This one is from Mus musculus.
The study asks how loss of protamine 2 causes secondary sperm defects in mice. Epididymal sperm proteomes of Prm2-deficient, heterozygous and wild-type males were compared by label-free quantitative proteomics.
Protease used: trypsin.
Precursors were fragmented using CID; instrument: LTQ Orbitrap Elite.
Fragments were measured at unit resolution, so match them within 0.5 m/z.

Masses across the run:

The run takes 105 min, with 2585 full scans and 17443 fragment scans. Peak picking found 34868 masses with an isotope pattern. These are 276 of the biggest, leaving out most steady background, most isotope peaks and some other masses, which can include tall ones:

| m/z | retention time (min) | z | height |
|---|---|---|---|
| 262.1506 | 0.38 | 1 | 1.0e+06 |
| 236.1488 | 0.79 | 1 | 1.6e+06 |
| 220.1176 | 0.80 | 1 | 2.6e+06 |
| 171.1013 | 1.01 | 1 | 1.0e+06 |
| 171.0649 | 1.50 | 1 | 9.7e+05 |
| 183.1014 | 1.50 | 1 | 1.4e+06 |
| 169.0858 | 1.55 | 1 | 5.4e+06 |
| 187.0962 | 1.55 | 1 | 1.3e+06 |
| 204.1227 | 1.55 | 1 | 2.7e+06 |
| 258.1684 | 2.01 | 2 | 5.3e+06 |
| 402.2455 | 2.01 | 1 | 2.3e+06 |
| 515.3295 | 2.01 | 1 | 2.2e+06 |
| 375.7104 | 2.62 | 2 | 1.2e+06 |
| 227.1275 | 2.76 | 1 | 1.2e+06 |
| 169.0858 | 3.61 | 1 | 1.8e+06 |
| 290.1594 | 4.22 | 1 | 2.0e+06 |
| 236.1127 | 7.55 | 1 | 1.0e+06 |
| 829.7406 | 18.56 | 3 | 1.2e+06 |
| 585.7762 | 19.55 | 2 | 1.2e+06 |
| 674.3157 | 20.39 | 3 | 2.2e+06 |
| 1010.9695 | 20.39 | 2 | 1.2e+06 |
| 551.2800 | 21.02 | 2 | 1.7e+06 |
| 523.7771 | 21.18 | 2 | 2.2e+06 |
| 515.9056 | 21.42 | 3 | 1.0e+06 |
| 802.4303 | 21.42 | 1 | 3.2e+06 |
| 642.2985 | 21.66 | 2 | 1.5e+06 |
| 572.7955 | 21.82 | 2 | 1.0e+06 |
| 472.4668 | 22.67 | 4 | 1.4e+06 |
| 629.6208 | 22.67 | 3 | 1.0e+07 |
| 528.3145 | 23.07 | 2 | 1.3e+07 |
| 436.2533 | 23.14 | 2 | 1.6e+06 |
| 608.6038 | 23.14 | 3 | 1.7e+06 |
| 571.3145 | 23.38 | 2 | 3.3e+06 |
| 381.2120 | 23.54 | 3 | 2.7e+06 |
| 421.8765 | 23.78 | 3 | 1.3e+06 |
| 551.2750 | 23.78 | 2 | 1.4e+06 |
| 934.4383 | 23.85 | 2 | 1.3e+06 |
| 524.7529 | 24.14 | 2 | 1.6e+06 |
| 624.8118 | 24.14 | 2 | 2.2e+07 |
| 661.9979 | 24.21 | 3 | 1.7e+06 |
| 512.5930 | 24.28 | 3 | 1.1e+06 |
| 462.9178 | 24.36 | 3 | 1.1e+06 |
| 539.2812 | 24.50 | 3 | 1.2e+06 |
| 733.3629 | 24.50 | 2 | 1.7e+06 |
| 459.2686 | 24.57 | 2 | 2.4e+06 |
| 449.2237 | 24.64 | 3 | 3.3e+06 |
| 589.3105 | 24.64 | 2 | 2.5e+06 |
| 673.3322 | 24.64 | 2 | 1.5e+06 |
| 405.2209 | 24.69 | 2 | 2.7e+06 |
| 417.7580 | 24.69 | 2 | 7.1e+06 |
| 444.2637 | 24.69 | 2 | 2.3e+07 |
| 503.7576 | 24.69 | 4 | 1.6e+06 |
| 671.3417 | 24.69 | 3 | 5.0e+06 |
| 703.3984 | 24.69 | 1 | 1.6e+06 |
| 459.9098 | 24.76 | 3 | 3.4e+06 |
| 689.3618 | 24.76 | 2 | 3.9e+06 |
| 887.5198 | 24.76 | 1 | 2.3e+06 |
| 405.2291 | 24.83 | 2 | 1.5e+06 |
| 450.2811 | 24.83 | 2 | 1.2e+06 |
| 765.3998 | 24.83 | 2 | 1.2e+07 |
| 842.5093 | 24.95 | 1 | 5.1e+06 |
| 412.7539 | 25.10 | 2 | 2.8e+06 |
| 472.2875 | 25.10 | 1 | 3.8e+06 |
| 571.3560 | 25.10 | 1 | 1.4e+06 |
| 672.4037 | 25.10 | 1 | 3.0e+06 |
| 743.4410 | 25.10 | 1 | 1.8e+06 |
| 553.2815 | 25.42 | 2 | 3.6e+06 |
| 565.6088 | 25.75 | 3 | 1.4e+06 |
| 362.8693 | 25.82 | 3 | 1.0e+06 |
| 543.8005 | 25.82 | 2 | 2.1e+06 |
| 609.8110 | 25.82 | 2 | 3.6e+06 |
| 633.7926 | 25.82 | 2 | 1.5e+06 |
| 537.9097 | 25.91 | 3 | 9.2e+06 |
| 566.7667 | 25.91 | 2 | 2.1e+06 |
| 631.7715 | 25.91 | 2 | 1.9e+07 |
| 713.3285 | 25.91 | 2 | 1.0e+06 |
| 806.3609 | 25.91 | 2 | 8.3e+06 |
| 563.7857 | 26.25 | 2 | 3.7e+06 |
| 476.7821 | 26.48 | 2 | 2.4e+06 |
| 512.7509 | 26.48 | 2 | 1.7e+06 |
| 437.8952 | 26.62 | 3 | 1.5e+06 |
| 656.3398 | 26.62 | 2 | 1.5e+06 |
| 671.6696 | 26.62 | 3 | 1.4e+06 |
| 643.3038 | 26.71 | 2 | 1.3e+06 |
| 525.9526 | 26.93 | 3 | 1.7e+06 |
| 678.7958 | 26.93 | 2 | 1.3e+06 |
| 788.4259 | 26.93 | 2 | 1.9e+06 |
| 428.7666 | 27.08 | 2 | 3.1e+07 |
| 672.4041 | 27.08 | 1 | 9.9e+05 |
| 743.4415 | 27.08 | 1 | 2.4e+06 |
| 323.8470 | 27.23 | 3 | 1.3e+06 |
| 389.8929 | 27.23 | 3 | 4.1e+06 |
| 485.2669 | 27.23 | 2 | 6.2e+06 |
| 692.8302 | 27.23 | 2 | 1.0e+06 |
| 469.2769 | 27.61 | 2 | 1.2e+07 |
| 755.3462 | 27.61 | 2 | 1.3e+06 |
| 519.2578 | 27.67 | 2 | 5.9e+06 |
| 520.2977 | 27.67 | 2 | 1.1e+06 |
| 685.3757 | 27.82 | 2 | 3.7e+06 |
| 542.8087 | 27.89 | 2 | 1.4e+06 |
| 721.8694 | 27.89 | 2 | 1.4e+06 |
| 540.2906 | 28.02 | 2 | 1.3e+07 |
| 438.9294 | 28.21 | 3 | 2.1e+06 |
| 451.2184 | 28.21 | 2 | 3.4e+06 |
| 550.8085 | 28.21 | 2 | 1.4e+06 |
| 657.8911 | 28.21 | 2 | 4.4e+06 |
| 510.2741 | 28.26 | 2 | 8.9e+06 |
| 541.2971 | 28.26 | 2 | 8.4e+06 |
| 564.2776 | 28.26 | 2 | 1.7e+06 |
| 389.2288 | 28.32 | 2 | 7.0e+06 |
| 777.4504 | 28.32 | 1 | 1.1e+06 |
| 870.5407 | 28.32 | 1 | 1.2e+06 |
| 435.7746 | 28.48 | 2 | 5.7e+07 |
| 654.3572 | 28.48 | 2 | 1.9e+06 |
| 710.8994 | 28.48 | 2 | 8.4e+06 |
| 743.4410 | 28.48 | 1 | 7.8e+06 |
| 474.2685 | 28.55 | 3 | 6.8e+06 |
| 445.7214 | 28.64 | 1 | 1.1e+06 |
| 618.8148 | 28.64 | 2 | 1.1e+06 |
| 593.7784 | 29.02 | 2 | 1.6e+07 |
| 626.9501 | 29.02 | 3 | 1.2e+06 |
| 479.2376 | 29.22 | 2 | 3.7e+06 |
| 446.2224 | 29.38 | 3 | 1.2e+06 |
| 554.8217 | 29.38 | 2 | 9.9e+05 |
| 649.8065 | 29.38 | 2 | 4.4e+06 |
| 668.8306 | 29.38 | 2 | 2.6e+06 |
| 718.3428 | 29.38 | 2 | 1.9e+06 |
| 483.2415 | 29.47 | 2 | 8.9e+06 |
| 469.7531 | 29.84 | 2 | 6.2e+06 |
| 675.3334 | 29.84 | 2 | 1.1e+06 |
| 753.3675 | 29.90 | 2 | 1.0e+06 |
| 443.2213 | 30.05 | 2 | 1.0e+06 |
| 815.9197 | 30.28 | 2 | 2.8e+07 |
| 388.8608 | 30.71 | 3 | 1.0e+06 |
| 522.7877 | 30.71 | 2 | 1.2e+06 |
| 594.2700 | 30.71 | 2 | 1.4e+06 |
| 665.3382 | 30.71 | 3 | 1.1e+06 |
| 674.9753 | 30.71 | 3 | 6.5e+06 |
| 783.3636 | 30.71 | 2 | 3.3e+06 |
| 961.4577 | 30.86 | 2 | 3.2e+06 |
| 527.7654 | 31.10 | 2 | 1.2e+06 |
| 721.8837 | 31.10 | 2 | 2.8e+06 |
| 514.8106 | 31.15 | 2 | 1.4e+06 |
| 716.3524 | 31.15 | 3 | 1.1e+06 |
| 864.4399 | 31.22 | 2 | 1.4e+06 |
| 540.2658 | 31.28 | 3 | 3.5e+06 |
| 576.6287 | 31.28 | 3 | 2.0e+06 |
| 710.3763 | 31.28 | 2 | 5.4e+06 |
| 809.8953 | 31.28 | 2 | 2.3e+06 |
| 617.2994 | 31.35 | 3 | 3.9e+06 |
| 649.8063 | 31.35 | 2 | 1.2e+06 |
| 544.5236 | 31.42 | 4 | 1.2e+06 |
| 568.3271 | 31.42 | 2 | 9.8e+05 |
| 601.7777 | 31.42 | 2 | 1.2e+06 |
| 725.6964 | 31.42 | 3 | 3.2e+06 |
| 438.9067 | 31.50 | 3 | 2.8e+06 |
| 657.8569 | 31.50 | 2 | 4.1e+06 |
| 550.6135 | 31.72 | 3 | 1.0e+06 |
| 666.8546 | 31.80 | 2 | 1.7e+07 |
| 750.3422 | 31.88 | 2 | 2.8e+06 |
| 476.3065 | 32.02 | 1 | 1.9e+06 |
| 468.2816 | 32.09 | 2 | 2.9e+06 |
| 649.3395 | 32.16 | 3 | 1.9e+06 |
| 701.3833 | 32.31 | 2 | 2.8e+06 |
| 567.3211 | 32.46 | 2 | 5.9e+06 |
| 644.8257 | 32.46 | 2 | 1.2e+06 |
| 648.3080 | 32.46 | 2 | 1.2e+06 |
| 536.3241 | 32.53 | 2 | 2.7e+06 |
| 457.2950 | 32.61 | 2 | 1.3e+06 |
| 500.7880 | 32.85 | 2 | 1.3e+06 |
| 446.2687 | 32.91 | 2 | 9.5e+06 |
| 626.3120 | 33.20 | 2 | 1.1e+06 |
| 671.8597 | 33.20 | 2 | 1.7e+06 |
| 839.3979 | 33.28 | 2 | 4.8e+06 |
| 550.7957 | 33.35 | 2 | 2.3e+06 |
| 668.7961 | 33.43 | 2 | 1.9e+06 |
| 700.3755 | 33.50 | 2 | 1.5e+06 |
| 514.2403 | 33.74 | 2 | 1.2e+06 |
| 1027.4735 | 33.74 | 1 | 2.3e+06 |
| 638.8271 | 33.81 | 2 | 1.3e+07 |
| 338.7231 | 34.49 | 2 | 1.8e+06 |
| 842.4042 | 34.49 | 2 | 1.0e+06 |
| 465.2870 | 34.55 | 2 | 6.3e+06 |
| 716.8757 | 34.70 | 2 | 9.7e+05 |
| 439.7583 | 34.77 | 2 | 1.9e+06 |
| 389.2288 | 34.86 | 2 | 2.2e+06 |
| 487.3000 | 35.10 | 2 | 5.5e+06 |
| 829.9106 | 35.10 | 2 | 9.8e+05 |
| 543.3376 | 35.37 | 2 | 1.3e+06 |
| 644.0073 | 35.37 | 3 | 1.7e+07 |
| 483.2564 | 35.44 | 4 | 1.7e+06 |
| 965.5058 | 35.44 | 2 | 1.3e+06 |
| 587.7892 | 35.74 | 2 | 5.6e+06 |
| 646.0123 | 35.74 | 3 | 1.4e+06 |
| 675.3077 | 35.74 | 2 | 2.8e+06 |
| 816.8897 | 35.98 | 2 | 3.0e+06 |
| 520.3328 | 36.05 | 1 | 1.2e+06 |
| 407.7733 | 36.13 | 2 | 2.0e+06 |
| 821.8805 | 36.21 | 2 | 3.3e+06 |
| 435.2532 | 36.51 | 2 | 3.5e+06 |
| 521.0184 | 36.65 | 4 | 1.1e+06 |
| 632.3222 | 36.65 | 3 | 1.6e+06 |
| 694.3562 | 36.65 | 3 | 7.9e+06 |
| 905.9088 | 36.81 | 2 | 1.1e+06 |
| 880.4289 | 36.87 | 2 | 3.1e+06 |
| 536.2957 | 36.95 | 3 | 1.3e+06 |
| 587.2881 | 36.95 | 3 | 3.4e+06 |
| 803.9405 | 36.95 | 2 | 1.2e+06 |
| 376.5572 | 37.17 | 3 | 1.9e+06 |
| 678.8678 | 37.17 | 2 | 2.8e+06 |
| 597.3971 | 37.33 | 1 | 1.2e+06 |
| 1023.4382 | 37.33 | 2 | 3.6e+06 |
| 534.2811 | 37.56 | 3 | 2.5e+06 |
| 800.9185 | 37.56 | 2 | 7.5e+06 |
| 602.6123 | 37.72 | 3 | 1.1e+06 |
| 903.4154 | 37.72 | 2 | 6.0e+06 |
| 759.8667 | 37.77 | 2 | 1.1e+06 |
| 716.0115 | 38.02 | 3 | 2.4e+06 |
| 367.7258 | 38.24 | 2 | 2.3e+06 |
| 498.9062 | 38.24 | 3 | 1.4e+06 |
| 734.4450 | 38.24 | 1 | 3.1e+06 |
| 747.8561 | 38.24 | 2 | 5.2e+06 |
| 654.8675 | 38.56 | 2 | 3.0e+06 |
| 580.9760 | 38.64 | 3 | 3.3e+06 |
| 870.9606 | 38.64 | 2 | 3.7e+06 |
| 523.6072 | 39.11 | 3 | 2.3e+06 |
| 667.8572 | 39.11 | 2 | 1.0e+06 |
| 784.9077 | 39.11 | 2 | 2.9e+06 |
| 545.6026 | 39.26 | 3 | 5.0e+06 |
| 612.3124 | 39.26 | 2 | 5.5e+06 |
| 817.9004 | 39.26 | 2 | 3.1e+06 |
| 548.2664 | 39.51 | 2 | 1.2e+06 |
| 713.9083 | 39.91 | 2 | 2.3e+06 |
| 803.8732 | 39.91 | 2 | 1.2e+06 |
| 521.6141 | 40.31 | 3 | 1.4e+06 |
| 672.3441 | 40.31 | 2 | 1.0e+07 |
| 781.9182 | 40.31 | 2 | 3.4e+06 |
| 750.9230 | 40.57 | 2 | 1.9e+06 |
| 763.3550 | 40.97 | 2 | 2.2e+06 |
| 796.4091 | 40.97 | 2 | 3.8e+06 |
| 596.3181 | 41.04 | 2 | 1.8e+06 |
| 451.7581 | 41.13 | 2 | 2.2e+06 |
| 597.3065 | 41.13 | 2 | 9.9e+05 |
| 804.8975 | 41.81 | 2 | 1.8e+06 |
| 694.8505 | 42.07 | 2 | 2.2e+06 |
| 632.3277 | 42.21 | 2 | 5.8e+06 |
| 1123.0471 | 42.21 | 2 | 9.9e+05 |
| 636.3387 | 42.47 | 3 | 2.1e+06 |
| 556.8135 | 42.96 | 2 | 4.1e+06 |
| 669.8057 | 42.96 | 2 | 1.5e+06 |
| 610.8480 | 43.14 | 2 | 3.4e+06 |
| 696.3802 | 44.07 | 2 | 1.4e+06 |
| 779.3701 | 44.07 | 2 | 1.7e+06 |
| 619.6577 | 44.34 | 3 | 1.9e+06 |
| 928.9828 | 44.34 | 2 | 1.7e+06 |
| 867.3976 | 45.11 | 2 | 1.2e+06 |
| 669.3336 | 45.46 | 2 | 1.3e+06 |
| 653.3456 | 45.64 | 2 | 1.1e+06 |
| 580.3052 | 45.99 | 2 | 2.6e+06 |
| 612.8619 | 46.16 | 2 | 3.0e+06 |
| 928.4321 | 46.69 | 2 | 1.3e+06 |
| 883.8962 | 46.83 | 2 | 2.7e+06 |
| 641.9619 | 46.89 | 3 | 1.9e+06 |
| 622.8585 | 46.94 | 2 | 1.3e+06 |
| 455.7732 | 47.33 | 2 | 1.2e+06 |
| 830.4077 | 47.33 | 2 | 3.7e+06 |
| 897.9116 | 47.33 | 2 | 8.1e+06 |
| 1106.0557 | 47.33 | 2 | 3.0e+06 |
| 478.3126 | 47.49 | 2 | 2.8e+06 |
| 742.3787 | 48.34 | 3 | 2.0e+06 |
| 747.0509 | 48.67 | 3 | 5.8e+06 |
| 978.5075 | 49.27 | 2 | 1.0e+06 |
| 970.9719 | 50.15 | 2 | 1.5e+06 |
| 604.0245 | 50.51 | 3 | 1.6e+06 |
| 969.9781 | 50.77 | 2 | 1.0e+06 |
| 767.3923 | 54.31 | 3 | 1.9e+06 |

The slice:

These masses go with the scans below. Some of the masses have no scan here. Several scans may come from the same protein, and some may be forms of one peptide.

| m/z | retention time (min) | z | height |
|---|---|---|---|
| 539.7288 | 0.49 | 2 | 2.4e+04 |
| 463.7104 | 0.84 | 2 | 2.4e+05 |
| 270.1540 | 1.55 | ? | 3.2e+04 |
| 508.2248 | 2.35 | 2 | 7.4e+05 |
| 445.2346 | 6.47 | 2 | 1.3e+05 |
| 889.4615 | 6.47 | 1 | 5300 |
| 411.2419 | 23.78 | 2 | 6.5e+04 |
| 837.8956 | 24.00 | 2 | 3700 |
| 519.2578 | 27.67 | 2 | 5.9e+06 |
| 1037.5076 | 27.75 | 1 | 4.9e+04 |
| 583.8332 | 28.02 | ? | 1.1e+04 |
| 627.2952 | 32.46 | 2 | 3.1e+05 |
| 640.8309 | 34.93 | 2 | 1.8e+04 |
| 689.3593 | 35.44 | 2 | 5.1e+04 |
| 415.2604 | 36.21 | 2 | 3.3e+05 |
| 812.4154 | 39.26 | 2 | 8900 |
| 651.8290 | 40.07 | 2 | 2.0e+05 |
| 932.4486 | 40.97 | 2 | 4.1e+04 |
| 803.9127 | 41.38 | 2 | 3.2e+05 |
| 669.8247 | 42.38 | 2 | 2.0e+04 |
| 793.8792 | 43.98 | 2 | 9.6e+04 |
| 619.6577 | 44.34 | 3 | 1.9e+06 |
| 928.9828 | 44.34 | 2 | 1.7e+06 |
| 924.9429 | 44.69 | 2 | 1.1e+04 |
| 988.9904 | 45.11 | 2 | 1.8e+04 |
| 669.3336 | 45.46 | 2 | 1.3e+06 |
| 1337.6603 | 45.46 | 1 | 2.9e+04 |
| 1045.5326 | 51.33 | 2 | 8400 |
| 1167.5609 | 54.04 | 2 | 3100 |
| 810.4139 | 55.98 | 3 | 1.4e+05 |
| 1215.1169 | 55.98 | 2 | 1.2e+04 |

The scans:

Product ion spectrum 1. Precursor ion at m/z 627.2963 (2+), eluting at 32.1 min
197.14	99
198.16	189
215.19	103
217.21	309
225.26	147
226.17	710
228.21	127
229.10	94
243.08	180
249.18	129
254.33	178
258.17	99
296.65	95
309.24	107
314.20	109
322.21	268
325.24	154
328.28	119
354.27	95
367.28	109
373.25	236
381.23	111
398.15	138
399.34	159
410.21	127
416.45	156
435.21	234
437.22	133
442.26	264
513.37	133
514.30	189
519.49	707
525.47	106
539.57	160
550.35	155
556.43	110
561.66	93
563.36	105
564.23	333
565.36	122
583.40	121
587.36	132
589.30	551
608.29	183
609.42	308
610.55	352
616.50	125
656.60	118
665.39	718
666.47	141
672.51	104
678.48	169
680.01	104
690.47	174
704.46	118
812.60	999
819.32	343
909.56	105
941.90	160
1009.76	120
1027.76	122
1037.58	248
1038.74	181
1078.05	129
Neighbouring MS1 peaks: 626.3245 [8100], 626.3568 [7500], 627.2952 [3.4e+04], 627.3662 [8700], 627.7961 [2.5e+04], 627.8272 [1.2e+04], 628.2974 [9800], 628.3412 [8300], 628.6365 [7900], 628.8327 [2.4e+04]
Peptide candidates:
#1 TDPQFTELM[+15.9949]R (prob. 99%)
Source protein: Citrate synthase, mitochondrial (Cs, Q9CZU6)
Peak identities:
217.21 → b2
314.20 → b3
322.21 → y2
435.21 → y3
442.26 → b4
519.49 → y8^2
564.23 → y4
565.36 → y4+i
589.30 → b5
665.39 → y5
666.47 → y5+i
690.47 → b6
812.60 → y6
819.32 → b7
1037.58 → y8
1038.74 → y8+i

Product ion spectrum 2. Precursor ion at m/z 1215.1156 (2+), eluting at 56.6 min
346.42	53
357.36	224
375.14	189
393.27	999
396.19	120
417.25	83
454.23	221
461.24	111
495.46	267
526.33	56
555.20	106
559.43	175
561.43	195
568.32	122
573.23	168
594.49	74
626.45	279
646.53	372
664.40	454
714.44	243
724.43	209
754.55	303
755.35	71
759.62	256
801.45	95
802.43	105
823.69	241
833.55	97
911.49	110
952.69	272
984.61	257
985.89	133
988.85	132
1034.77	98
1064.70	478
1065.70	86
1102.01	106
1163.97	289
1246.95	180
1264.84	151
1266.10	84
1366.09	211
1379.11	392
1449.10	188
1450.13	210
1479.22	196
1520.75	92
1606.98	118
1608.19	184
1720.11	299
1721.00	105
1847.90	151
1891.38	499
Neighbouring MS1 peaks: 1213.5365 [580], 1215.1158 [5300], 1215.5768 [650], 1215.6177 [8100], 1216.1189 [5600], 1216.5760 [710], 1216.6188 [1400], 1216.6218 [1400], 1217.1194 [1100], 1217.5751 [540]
Peptide candidates:
#1 LHPM[+15.9949]SQLSAAITVLNNESNFAR (prob. 99%)
Source protein: a variant or close relative of Citrate synthase, mitochondrial (Cs, Q9CZU6)
Peak identities:
393.27 → y3
495.46 → b4
594.49 → y5
823.69 → b7
1034.77 → b10-H2O
1064.70 → y9
1065.70 → y9+i
1163.97 → y10
1246.95 → y11-H2O
1264.84 → y11
1366.09 → b13
1449.10 → y13
1450.13 → y13+i
1479.22 → b14
1606.98 → y15
1720.11 → y16
1721.00 → y16+i

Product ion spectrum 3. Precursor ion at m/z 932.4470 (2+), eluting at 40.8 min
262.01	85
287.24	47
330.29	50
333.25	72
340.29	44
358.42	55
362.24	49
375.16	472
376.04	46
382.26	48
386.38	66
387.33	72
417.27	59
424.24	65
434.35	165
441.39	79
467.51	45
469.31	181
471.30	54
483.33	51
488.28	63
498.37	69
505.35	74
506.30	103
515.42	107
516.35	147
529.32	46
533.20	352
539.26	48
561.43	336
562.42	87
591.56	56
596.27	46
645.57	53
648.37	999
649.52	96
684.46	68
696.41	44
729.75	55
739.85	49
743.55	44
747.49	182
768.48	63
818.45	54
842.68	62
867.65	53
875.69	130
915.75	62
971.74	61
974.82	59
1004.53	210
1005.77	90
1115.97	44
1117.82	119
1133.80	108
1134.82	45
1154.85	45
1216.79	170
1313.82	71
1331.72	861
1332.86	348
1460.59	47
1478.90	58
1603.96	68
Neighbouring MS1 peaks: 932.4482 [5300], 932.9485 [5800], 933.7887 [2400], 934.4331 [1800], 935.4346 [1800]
Peptide candidates:
#1 VTGQM[+15.9949]PTEEQVSWLSR (prob. 99%)
Source protein: Citrate synthase, mitochondrial (Cs, Q9CZU6)
Peak identities:
262.01 → y2
375.16 → y3
376.04 → y3+i
386.38 → b4
505.35 → a5
515.42 → b5-H2O
516.35 → b5-NH3
533.20 → b5
561.43 → y4
562.42 → y4+i
648.37 → y5
649.52 → y5+i
739.85 → y12^2
747.49 → y6
875.69 → y7
1004.53 → y8
1117.82 → b10
1133.80 → y9
1134.82 → y9+i
1216.79 → b11 or y10-H2O
1313.82 → y11-H2O
1331.72 → y11
1332.86 → y11+i
1478.90 → y12

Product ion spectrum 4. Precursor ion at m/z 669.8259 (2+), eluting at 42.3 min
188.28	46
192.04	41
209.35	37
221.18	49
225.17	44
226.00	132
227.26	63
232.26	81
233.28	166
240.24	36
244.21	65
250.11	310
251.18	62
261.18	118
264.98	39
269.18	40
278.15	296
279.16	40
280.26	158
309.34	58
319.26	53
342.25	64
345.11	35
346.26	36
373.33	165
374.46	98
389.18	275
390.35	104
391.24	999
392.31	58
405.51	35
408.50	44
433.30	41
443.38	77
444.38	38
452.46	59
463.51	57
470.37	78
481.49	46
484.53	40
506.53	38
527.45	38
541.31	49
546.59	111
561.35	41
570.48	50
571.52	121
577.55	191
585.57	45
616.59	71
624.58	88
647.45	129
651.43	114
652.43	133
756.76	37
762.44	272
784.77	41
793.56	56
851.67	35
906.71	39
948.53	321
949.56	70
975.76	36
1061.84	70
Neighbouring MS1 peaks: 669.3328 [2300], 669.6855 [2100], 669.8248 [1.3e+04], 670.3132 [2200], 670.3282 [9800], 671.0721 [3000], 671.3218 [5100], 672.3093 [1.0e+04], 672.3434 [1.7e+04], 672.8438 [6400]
Peptide candidates:
#1 NYIWN[+0.9840]TLNSGR (prob. 99%)
Source protein: a variant or close relative of Citrate synthase, mitochondrial (Cs, Q9CZU6)
Peak identities:
232.26 → y2
250.11 → a2
261.18 → b2-NH3
278.15 → b2
319.26 → y3
373.33 → b3-H2O
391.24 → b3
392.31 → b3+i
433.30 → y4
546.59 → y5
577.55 → b4
647.45 → y6
762.44 → y7
793.56 → b6
906.71 → b7
948.53 → y8
949.56 → y8+i

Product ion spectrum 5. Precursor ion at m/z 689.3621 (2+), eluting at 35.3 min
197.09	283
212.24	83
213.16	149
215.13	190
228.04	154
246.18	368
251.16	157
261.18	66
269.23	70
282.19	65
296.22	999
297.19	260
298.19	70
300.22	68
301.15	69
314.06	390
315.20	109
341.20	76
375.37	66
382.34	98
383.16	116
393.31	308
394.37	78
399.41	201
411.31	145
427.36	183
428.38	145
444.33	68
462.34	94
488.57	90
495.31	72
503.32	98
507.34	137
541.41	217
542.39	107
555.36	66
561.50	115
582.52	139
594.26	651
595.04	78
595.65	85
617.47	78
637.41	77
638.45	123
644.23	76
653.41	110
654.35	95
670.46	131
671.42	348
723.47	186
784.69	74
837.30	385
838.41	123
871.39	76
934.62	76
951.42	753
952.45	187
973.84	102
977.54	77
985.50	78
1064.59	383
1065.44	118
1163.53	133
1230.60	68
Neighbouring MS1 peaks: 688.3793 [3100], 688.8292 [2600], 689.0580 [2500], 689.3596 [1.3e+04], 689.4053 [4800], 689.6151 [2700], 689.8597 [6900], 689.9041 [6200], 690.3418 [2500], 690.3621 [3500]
Compared with scan 2, this peptide measures about 1051.51 Da lighter. Recurring here: that scan's y3, y5, y9 and y10. Shifted by that mass: that scan's b14 to 427.36 (b4 here).
Peptide candidates:
#1 ITVLNNESNFAR (prob. 99%)
Source protein: a variant or close relative of Citrate synthase, mitochondrial (Cs, Q9CZU6)
Peak identities:
197.09 → b2-H2O
215.13 → b2
228.04 → y2-H2O
246.18 → y2
296.22 → b3-H2O
314.06 → b3
375.37 → y3-H2O
393.31 → y3
394.37 → y3+i
399.41 → a4
427.36 → b4
507.34 → y4
541.41 → b5
582.52 → y10^2
594.26 → y5
637.41 → b6-H2O
638.45 → b6-NH3
723.47 → y6
837.30 → y7
838.41 → y7+i
871.39 → b8
951.42 → y8
952.45 → y8+i
985.50 → b9
1064.59 → y9
1065.44 → y9+i
1163.53 → y10

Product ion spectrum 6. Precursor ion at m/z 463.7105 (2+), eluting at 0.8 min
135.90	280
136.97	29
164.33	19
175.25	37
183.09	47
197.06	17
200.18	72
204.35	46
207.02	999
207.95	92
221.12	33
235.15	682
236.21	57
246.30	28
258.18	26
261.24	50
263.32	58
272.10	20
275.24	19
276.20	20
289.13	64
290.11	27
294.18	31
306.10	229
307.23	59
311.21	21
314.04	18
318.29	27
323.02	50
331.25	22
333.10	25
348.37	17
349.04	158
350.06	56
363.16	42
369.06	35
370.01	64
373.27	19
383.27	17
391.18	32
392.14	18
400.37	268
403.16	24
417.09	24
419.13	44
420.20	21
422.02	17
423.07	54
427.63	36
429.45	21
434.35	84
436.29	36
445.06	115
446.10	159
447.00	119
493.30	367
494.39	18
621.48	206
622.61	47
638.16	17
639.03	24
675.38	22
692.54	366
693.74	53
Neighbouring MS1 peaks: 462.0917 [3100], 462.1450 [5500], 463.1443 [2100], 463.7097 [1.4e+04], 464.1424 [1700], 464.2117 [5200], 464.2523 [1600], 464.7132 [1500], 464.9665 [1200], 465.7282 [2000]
Peptide candidates:
#1 AYAQGM[+15.9949]NR (prob. 99%)
Source protein: a variant or close relative of Citrate synthase, mitochondrial (Cs, Q9CZU6)
Peak identities:
135.90 → Y immonium
175.25 → y1
207.02 → a2
235.15 → b2
306.10 → b3
434.35 → b4
436.29 → y3
493.30 → y4
494.39 → y4+i
621.48 → y5
622.61 → y5+i
675.38 → y6-NH3
692.54 → y6
693.74 → y6+i

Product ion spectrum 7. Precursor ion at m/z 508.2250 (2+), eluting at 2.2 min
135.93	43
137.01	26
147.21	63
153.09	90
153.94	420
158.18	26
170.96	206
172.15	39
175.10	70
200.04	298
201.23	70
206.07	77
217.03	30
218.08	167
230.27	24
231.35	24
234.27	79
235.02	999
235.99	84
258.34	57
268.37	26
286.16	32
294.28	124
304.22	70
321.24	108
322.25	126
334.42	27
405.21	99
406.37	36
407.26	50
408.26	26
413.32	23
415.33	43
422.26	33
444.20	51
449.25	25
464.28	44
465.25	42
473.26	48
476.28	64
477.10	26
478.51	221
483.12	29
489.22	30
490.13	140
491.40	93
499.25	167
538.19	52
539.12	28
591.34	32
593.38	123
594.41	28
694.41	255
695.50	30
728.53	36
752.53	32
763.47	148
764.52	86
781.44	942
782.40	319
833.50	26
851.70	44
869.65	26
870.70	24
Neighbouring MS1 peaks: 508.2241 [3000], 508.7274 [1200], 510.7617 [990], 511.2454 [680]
Peptide candidates:
#1 SM[+15.9949]STDALM[+15.9949]K (prob. 99%)
Source protein: a variant or close relative of Citrate synthase, mitochondrial (Cs, Q9CZU6)
Peak identities:
147.21 → y1
217.03 → b2-H2O
235.02 → b2
294.28 → y2 or a3
304.22 → b3-H2O
322.25 → b3
405.21 → b4-H2O
406.37 → b4-H2O+i
407.26 → y3
478.51 → y4
499.25 → p-H2O^2
538.19 → b5
591.34 → b6-H2O
593.38 → y5
594.41 → y5+i
694.41 → y6
695.50 → y6+i
763.47 → y7-H2O
764.52 → y7-H2O+i
781.44 → y7
782.40 → y7+i

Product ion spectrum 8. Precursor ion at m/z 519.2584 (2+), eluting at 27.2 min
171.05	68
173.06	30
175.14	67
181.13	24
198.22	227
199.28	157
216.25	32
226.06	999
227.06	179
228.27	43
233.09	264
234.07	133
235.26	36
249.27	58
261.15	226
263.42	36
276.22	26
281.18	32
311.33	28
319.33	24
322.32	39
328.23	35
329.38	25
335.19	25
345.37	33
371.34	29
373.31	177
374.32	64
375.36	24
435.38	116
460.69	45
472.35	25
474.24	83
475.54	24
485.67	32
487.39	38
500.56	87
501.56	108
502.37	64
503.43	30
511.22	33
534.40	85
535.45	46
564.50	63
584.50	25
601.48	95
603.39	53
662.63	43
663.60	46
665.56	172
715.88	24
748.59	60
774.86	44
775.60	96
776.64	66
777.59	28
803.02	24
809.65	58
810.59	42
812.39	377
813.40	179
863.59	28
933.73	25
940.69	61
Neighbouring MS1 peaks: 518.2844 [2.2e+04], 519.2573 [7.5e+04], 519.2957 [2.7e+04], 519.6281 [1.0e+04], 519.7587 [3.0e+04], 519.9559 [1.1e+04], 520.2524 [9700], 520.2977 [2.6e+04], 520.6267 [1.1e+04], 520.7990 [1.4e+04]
Relative to scan 1, this peptide measures about 216.08 Da lighter. The peaks in common include that scan's y2, y3, y4, y5 and y6. Shifted by that mass: scan 1's b4 to 226.06 (b2 here), b5 to 373.31 (b3 here), b6 to 474.24 (b4 here), b7 to 603.39 (b5 here).
Peptide candidates:
#1 PQFTELM[+15.9949]R (prob. 99%)
Source protein: Citrate synthase, mitochondrial (Cs, Q9CZU6)
Peak identities:
175.14 → y1
198.22 → a2
226.06 → b2
322.32 → y2
345.37 → a3
373.31 → b3
374.32 → b3+i
435.38 → y3
474.24 → b4
564.50 → y4
603.39 → b5
665.56 → y5
812.39 → y6
813.40 → y6+i
863.59 → b7
940.69 → y7

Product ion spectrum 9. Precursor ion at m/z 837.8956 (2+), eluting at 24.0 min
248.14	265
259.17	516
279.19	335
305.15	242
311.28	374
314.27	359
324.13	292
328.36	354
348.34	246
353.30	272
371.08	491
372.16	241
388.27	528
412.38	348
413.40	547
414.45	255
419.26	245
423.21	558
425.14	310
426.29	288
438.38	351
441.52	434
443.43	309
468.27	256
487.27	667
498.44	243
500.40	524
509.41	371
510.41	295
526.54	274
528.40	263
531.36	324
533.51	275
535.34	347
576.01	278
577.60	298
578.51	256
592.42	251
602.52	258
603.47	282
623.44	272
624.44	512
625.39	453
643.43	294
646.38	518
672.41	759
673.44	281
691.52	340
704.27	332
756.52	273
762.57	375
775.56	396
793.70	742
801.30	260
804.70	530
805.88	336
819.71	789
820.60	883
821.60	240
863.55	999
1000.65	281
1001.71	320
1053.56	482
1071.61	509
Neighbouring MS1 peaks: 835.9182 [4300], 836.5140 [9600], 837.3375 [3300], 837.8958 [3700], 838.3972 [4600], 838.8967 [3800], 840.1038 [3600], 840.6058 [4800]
Peptide candidates:
#1 EM[+15.9949]EVVAHTYLDSHK (prob. 90%)
Source protein: Cilia- and flagella-associated protein 161 (Cfap161, Q6P8Y0)
Peak identities:
259.17 → b2-H2O
353.30 → y3-H2O
371.08 → y3
388.27 → b3-H2O
468.27 → y4-H2O
487.27 → b4-H2O
762.57 → y6
863.55 → y7
1000.65 → y8
1071.61 → y9

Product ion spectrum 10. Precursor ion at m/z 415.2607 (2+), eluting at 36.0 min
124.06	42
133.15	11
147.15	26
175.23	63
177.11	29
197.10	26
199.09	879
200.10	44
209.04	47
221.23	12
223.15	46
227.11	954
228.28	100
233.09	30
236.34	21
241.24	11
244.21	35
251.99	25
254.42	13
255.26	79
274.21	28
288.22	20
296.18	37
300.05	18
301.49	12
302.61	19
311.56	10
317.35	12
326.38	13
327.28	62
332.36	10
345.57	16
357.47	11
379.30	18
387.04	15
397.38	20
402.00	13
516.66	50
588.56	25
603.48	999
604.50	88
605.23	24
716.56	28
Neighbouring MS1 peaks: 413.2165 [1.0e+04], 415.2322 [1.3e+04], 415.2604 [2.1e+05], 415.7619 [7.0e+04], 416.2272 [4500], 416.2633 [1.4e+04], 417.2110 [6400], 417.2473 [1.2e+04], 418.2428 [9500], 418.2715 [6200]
Peptide candidates:
#1 LISDIIR (prob. 55%)
#2 ILTIDVR (prob. 5%)
Another sequence also explains some of the peaks.
Peak identities for the first candidate:
175.23 → y1
227.11 → b2
288.22 → y2
603.48 → y5
604.50 → y5+i
716.56 → y6

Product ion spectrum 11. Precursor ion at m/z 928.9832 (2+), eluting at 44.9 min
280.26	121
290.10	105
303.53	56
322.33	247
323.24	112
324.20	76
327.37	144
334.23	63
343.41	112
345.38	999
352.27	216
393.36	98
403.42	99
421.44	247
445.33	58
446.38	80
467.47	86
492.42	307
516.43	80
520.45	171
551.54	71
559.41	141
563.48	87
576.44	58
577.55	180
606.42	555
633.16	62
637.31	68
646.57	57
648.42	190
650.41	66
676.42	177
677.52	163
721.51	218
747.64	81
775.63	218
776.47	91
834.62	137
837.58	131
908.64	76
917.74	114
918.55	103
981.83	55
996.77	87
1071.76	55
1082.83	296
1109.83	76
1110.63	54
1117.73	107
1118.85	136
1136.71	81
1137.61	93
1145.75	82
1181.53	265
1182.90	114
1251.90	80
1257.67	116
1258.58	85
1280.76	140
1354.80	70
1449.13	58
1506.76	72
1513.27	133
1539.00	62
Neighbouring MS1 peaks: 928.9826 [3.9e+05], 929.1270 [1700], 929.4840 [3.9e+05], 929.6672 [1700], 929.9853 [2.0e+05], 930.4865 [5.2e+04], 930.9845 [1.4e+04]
Peptide candidates:
#1 AALPSHVVTM[+15.9949]LDNFPTK (prob. 99%)
Source protein: a variant or close relative of Citrate synthase, mitochondrial (Cs, Q9CZU6)
Peak identities:
327.37 → y3-H2O
345.38 → y3
492.42 → y4
559.41 → b6-H2O
577.55 → b6
606.42 → y5
676.42 → b7
721.51 → y6
747.64 → a8
775.63 → b8
776.47 → b8+i
834.62 → y7
1136.71 → b11
1251.90 → b12
1280.76 → y11

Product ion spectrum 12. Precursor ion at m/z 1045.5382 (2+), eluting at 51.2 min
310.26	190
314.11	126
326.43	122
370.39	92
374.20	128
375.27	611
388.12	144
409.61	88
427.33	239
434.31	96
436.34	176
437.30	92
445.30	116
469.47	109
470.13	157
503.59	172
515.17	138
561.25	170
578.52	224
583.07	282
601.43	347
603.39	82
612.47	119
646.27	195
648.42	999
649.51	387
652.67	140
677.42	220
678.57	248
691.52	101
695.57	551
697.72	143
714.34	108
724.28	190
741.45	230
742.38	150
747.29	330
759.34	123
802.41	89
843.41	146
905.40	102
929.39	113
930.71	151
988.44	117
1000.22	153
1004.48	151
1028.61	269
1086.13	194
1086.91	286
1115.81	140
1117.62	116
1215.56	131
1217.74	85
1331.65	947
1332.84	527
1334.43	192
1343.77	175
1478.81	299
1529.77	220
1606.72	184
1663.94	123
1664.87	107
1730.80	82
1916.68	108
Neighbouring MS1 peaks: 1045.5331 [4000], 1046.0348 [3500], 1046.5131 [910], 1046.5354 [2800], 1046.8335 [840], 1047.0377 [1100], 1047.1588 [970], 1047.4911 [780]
Against scan 3, this peptide measures about 226.18 Da heavier. Recurring here: that scan's y3, y4, y5, y6, y8, y11 and y12. Moved by the same mass: scan 3's b4 to 612.47 (b6 here), b5 to 759.34 (b7 here), b10 to 1343.77 (b12 here).
Peptide candidates:
#1 LLVTGQM[+15.9949]PTEEQVSWLSR (prob. 99%)
Source protein: Citrate synthase, mitochondrial (Cs, Q9CZU6)
Peak identities:
326.43 → b3
375.27 → y3
427.33 → b4
561.25 → y4
612.47 → b6
648.42 → y5
649.51 → y5+i
741.45 → b7-H2O
747.29 → y6
759.34 → b7
1004.48 → y8
1215.56 → b11
1331.65 → y11
1332.84 → y11+i
1343.77 → b12
1478.81 → y12
1529.77 → b14
1606.72 → y13
1663.94 → y14
1664.87 → y14+i

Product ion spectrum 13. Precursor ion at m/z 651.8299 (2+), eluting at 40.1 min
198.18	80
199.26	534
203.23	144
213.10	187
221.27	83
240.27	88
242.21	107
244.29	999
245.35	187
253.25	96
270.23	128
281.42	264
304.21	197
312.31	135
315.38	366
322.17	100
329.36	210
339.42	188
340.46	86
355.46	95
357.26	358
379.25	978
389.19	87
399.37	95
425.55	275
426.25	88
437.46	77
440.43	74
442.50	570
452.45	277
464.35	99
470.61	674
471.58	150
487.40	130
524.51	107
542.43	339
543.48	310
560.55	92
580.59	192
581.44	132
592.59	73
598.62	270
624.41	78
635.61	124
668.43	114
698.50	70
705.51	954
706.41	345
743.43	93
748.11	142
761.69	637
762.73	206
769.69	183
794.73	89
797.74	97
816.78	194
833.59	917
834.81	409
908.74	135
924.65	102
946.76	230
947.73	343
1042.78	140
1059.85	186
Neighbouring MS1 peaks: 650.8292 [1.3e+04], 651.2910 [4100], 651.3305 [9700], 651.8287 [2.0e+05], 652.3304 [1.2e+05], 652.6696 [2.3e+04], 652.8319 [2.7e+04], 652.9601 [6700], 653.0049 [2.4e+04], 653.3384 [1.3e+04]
Peptide candidates:
#1 SGVLLQYYGM[+15.9949]R (prob. 99%)
Source protein: a variant or close relative of Citrate synthase, mitochondrial (Cs, Q9CZU6)
Peak identities:
244.29 → b3
322.17 → y2
329.36 → a4
339.42 → b4-H2O
357.26 → b4
379.25 → y3
452.45 → b5-H2O
470.61 → b5
471.58 → b5+i
524.51 → y4-H2O
542.43 → y4
580.59 → b6-H2O
598.62 → b6
705.51 → y5
706.41 → y5+i
761.69 → b7
762.73 → b7+i
833.59 → y6
924.65 → b8
946.76 → y7
1059.85 → y8

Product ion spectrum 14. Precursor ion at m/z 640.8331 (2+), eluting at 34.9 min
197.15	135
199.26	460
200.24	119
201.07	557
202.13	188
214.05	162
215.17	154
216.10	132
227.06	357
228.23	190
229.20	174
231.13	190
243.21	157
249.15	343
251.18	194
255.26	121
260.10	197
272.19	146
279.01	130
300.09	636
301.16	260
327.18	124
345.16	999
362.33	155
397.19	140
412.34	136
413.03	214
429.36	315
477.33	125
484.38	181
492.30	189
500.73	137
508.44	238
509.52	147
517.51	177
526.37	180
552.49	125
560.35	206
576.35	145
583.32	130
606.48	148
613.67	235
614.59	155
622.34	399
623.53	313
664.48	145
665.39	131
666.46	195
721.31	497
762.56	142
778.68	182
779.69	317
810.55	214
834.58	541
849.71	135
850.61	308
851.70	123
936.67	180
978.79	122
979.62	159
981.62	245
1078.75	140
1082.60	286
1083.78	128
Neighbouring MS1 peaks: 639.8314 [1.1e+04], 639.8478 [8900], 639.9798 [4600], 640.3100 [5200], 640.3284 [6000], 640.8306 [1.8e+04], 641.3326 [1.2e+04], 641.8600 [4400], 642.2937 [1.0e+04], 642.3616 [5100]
Against scan 11, the neutral mass is about 576.30 Da lighter. Shared peaks include scan 11's y3, y4, y5, y6 and y7. Moved by the same mass: scan 11's b8 to 199.26 (b2 here), b11 to 560.35 (b5 here).
Peptide candidates:
#1 VVTM[+15.9949]LDNFPTK (prob. 99%)
Source protein: a variant or close relative of Citrate synthase, mitochondrial (Cs, Q9CZU6)
Peak identities:
199.26 → b2
231.13 → y2-NH3
272.19 → a3
300.09 → b3
327.18 → y3-H2O
345.16 → y3
429.36 → b4-H2O
492.30 → y4
560.35 → b5
606.48 → y5
721.31 → y6
834.58 → y7
936.67 → b8
981.62 → y8
1082.60 → y9
1083.78 → y9+i

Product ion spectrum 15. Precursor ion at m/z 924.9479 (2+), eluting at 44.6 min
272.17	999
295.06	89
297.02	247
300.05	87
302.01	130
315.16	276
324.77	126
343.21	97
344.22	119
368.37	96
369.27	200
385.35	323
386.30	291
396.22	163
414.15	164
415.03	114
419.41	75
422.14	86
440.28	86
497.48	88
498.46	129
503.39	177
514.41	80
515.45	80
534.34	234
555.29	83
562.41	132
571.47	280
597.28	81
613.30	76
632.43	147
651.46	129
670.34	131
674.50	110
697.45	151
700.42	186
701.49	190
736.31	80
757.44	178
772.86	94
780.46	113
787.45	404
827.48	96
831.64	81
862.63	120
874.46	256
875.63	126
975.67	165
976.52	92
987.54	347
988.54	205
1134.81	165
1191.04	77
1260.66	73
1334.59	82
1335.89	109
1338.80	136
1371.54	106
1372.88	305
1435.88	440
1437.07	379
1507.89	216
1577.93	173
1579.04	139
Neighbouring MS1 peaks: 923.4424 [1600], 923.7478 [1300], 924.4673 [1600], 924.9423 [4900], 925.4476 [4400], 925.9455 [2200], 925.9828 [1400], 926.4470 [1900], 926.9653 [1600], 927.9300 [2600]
Peptide candidates:
#1 VGGEAPGM[+15.9949]FLSSEGEIPR (prob. 99%)
Source protein: Coiled-coil domain containing 188 (Ccdc188, A0A338P6G2)
Peak identities:
272.17 → y2
315.16 → a4
343.21 → b4
368.37 → y3-NH3
385.35 → y3
396.22 → b5-H2O
414.15 → b5
514.41 → y4
571.47 → y5
697.45 → b8-H2O
700.42 → y6
787.45 → y7
862.63 → b9
874.46 → y8
875.63 → y8+i
975.67 → b10
976.52 → b10+i
987.54 → y9
988.54 → y9+i
1134.81 → y10
1260.66 → b13-H2O
1338.80 → y12
1435.88 → y13
1437.07 → y13+i
1577.93 → b16
1579.04 → b16+i

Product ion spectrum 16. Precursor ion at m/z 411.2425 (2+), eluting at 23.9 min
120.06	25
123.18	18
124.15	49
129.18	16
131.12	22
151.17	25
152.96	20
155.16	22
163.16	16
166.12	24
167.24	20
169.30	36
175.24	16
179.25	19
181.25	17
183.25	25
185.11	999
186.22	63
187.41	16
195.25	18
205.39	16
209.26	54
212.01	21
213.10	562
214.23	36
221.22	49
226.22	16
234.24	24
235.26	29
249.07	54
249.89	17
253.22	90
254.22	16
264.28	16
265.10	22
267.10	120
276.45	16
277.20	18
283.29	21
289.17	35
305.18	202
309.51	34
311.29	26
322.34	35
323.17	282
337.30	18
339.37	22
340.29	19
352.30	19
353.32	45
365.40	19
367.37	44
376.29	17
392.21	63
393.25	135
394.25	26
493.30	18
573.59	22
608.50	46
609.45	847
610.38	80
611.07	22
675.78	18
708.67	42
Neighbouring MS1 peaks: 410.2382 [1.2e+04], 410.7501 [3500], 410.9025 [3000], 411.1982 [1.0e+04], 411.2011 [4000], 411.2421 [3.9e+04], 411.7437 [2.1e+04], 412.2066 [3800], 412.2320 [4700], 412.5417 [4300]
Peptide candidates:
#1 LVGQ[+0.9840]LYK (prob. 65%)
Source protein: a variant or close relative of Citrate synthase, mitochondrial (Cs, Q9CZU6), if the peptide is right
Peak identities:
185.11 → a2
213.10 → b2
253.22 → b3-NH3
305.18 → y5^2
609.45 → y5
610.38 → y5+i

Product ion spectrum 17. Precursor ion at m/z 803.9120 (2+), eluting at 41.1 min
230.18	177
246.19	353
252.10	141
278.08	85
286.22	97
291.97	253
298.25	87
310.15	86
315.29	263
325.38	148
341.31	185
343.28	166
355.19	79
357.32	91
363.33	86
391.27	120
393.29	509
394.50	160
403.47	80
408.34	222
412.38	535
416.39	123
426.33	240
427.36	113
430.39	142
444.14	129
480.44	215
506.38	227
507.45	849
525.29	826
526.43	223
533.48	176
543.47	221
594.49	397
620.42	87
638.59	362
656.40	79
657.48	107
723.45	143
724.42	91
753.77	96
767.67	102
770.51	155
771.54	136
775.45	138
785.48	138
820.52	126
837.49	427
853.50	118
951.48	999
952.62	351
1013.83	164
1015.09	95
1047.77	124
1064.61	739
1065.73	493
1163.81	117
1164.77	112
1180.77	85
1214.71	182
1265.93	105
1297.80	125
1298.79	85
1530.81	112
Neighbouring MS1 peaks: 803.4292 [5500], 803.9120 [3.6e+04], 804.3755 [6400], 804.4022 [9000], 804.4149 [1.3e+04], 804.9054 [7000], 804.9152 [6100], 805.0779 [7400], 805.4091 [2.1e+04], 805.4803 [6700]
Relative to scan 5, the neutral mass is about 229.10 Da heavier. Shared peaks include scan 5's y3, y4, y5, y6, y7, y8, y9 and y10. Moved by the same mass: that scan's b3 to 543.47 (b6 here), b4 to 656.40 (b7 here), b5 to 770.51 (b8 here), b9 to 1214.71 (b12 here).
Peptide candidates:
#1 SAAITVLNNESNFAR (prob. 99%)
Source protein: a variant or close relative of Citrate synthase, mitochondrial (Cs, Q9CZU6)
Peak identities:
230.18 → b3
246.19 → y2
315.29 → a4
325.38 → b4-H2O
343.28 → b4
393.29 → y3
416.39 → a5
426.33 → b5-H2O
507.45 → y4
543.47 → b6
594.49 → y5
656.40 → b7
723.45 → y6
770.51 → b8
837.49 → y7
951.48 → y8
952.62 → y8+i
1064.61 → y9
1065.73 → y9+i
1163.81 → y10
1214.71 → b12

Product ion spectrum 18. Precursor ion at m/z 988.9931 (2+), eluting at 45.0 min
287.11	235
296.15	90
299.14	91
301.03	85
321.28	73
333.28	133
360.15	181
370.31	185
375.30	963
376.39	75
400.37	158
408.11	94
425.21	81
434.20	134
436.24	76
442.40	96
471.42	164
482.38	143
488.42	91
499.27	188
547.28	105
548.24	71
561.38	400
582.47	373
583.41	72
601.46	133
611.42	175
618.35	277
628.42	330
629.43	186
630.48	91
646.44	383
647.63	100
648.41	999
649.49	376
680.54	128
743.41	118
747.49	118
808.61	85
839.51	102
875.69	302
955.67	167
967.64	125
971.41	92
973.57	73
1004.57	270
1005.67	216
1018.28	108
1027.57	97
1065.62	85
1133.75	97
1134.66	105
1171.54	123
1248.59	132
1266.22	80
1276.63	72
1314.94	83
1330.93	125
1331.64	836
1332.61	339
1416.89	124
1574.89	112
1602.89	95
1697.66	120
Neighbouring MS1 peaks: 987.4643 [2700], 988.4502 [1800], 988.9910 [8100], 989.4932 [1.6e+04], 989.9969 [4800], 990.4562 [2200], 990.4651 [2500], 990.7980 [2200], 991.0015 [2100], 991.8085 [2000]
Relative to scan 12, the neutral mass is about 113.09 Da lighter. Recurring here: that scan's y3, y4, y5, y6, y8 and y11. Shifted by that mass: that scan's b6 to 499.27 (b5 here), b7 to 646.44 (b6 here).
Peptide candidates:
#1 LVTGQM[+15.9949]PTEEQVSWLSR (prob. 99%)
Source protein: Citrate synthase, mitochondrial (Cs, Q9CZU6)
Peak identities:
375.30 → y3
376.39 → y3+i
471.42 → a5
482.38 → b5-NH3
499.27 → b5
561.38 → y4
618.35 → a6
628.42 → b6-H2O
646.44 → b6
647.63 → b6+i
648.41 → y5
649.49 → y5+i
743.41 → b7
747.49 → y6
875.69 → y7
973.57 → b9
1004.57 → y8
1005.67 → y8+i
1133.75 → y9
1331.64 → y11
1332.61 → y11+i
1602.89 → b14

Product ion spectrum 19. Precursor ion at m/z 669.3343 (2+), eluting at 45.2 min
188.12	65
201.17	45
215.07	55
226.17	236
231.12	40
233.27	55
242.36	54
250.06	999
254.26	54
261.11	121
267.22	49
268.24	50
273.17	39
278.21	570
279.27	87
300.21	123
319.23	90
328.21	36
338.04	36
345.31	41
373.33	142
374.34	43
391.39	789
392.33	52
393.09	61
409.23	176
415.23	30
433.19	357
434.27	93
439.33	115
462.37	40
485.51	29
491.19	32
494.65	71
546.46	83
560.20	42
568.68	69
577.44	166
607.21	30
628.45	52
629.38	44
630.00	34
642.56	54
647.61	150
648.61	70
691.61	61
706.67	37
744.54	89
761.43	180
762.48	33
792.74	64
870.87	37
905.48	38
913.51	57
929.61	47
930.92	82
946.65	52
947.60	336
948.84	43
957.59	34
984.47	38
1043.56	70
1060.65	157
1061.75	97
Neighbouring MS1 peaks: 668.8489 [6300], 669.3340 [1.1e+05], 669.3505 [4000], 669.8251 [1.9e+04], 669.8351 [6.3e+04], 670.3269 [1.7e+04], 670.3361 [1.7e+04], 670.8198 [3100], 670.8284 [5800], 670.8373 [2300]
Against scan 4, this peptide measures about 0.98 Da lighter. Shared peaks include scan 4's b2, b3, b4, y3, y4, y5 and y6.
Peptide candidates:
#1 NYIWNTLNSGR (prob. 99%)
Source protein: a variant or close relative of Citrate synthase, mitochondrial (Cs, Q9CZU6)
Peak identities:
250.06 → a2
261.11 → b2-NH3
278.21 → b2
319.23 → y3
373.33 → b3-H2O
391.39 → b3
392.33 → b3+i
415.23 → y4-H2O
433.19 → y4
434.27 → y4+i
546.46 → y5
577.44 → b4
647.61 → y6
648.61 → y6+i
691.61 → b5
744.54 → y7-NH3
761.43 → y7
762.48 → y7+i
905.48 → b7
929.61 → y8-H2O
947.60 → y8
1043.56 → y9-NH3
1060.65 → y9
1061.75 → y9+i

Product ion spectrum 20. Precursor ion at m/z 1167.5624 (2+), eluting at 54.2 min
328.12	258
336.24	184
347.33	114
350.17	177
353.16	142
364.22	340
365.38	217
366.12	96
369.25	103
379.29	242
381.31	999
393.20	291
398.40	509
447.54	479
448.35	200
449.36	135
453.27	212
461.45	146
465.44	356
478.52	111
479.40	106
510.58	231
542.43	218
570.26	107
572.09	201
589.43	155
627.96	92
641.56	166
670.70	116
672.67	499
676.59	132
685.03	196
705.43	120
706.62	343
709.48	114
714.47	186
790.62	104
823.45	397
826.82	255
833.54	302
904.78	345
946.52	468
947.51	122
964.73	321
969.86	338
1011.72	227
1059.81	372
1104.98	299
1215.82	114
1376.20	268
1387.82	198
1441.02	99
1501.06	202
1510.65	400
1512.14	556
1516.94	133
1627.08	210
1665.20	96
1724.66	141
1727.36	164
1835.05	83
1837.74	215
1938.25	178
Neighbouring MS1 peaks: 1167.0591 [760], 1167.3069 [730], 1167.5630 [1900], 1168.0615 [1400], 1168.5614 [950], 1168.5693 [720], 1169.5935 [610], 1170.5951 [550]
Peptide candidates:
#1 NPWPNVDAHSGVLLQYYGM[+15.9949]R isolated at M+1 (prob. 99%)
Source protein: a variant or close relative of Citrate synthase, mitochondrial (Cs, Q9CZU6)
Peak identities:
379.29 → y3
381.31 → b3-NH3
398.40 → b3
478.52 → b4-NH3
542.43 → y4
705.43 → y5
823.45 → b7
833.54 → y6
946.52 → y7
947.51 → y7+i
1059.81 → y8
1215.82 → y10
1387.82 → b13
1501.06 → b14
1510.65 → y13

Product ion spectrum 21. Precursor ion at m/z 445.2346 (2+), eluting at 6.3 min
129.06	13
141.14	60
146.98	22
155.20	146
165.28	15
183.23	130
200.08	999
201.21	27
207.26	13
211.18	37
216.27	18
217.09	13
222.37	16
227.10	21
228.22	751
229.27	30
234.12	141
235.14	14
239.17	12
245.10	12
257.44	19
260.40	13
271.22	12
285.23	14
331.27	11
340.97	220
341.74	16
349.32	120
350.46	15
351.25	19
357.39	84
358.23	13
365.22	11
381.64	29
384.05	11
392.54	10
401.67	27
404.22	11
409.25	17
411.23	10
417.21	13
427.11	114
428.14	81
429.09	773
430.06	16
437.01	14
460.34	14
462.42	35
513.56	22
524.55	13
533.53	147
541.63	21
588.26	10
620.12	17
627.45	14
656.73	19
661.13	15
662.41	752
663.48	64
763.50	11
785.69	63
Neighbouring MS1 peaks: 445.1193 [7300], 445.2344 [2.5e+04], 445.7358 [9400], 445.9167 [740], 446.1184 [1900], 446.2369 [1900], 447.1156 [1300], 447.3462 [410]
Peptide candidates:
#1 NIEAIDSK (prob. 99%)
Source protein: a variant or close relative of Citrate synthase, mitochondrial (Cs, Q9CZU6)
Peak identities:
146.98 → y1
200.08 → a2
211.18 → b2-NH3
228.22 → b2
234.12 → y2
349.32 → y3
350.46 → y3+i
357.39 → b3
358.23 → b3+i
462.42 → y4
533.53 → y5
662.41 → y6
663.48 → y6+i

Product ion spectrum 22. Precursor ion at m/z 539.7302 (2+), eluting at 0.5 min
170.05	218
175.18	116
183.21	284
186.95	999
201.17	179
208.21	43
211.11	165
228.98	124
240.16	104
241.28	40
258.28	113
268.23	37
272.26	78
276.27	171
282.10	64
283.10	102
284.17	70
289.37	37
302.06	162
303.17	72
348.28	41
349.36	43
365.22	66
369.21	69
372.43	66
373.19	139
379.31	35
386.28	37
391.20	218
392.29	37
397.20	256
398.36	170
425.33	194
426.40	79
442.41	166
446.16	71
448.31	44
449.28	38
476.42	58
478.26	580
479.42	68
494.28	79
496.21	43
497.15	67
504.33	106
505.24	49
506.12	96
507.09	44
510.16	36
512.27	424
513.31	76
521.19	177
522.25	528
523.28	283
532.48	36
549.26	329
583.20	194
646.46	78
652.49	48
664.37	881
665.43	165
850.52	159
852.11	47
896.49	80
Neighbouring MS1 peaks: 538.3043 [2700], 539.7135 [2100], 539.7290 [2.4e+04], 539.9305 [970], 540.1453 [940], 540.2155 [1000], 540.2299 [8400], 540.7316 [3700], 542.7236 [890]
Peptide candidates:
#1 EVGEDASDEK (prob. 99%)
Source protein: a variant or close relative of Citrate synthase, mitochondrial (Cs, Q9CZU6)
Peak identities:
201.17 → a2
211.11 → b2-H2O
258.28 → a3 or y2-H2O
268.23 → b3-H2O
276.27 → y2
373.19 → y3-H2O
391.20 → y3
392.29 → y3+i
397.20 → b4-H2O
478.26 → y4
479.42 → y4+i
512.27 → b5-H2O
513.31 → b5-H2O+i
549.26 → y5
583.20 → b6-H2O
664.37 → y6
665.43 → y6+i
850.52 → y8

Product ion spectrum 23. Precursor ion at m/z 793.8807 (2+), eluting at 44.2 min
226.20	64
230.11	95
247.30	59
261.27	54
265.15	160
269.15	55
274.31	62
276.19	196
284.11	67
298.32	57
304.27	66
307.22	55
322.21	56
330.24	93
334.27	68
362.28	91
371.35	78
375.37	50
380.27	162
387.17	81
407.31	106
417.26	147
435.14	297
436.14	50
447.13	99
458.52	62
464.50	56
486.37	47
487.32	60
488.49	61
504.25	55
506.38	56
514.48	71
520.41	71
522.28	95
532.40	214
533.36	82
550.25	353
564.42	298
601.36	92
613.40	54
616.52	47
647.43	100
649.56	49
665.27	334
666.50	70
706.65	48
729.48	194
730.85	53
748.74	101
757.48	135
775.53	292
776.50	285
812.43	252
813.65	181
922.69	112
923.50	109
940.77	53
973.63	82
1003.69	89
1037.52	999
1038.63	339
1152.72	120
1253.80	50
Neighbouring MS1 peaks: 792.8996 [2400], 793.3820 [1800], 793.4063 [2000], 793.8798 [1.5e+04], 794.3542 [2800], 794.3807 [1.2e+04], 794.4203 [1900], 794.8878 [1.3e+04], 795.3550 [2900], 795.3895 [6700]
Relative to scan 1, this peptide measures about 333.17 Da heavier. Shared peaks include scan 1's y2, y4, y5, y6 and y8. Moved by the same mass: scan 1's b2 to 550.25 (b5 here), b4 to 775.53 (b7 here), b5 to 922.69 (b8 here).
Peptide candidates:
#1 LGYTDPQFTELM[+15.9949]R (prob. 99%)
Source protein: Citrate synthase, mitochondrial (Cs, Q9CZU6)
Peak identities:
304.27 → y2-H2O
322.21 → y2
334.27 → b3
407.31 → a4
417.26 → b4-H2O or y3-H2O
435.14 → y3 or b4
522.28 → a5
532.40 → b5-H2O
533.36 → b5-H2O+i
550.25 → b5
564.42 → y4
647.43 → b6 or y5-H2O
665.27 → y5
757.48 → b7-H2O
775.53 → b7
812.43 → y6
922.69 → b8
1037.52 → y8
1038.63 → y8+i
1152.72 → y9 or b10
1253.80 → y10

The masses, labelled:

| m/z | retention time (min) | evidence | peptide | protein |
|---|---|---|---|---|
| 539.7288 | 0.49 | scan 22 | EVGEDASDEK | a variant or close relative of Cs |
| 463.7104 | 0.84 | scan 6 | AYAQGM[+15.9949]NR | a variant or close relative of Cs |
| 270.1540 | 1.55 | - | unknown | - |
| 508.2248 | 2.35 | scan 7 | SM[+15.9949]STDALM[+15.9949]K | a variant or close relative of Cs |
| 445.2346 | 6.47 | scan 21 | NIEAIDSK | a variant or close relative of Cs |
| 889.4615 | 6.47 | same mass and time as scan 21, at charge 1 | NIEAIDSK | a variant or close relative of Cs |
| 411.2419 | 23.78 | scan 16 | LVGQ[+0.9840]LYK (uncertain) | a variant or close relative of Cs, if the peptide is right |
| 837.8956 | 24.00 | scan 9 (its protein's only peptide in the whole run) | EM[+15.9949]EVVAHTYLDSHK | Cfap161 (rests on one peptide) |
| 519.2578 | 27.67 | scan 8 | PQFTELM[+15.9949]R | Cs |
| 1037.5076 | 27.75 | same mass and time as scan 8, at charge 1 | PQFTELM[+15.9949]R | Cs |
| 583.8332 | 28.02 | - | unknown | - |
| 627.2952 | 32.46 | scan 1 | TDPQFTELM[+15.9949]R | Cs |
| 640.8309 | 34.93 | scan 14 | VVTM[+15.9949]LDNFPTK | a variant or close relative of Cs |
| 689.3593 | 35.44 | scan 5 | ITVLNNESNFAR | a variant or close relative of Cs |
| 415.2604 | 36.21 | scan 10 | LISDIIR (uncertain) | - |
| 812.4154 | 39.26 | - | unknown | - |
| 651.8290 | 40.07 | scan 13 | SGVLLQYYGM[+15.9949]R | a variant or close relative of Cs |
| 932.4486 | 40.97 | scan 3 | VTGQM[+15.9949]PTEEQVSWLSR | Cs |
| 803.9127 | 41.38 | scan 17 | SAAITVLNNESNFAR | a variant or close relative of Cs |
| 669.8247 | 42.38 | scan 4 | NYIWN[+0.9840]TLNSGR | a variant or close relative of Cs |
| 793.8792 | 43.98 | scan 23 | LGYTDPQFTELM[+15.9949]R | Cs |
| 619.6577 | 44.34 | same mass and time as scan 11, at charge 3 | AALPSHVVTM[+15.9949]LDNFPTK | a variant or close relative of Cs |
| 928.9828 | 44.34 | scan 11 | AALPSHVVTM[+15.9949]LDNFPTK | a variant or close relative of Cs |
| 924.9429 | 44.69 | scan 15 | VGGEAPGM[+15.9949]FLSSEGEIPR | Ccdc188 |
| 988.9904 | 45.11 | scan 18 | LVTGQM[+15.9949]PTEEQVSWLSR | Cs |
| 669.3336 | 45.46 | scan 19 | NYIWNTLNSGR | a variant or close relative of Cs |
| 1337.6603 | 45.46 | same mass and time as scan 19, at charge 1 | NYIWNTLNSGR | a variant or close relative of Cs |
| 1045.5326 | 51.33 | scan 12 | LLVTGQM[+15.9949]PTEEQVSWLSR | Cs |
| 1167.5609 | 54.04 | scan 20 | NPWPNVDAHSGVLLQYYGM[+15.9949]R isolated at M+1 | a variant or close relative of Cs |
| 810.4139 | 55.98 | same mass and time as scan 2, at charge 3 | LHPM[+15.9949]SQLSAAITVLNNESNFAR | a variant or close relative of Cs |
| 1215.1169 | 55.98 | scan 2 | LHPM[+15.9949]SQLSAAITVLNNESNFAR | a variant or close relative of Cs |

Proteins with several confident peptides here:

- Scans 1, 2, 3, 4, 5, 6, 7, 8, 11, 12, 13, 14, 17, 18, 19, 20, 21, 22 and 23: 18 peptides of Citrate synthase, mitochondrial (Cs, Q9CZU6) or of its close relatives. Scan 16 may belong here too.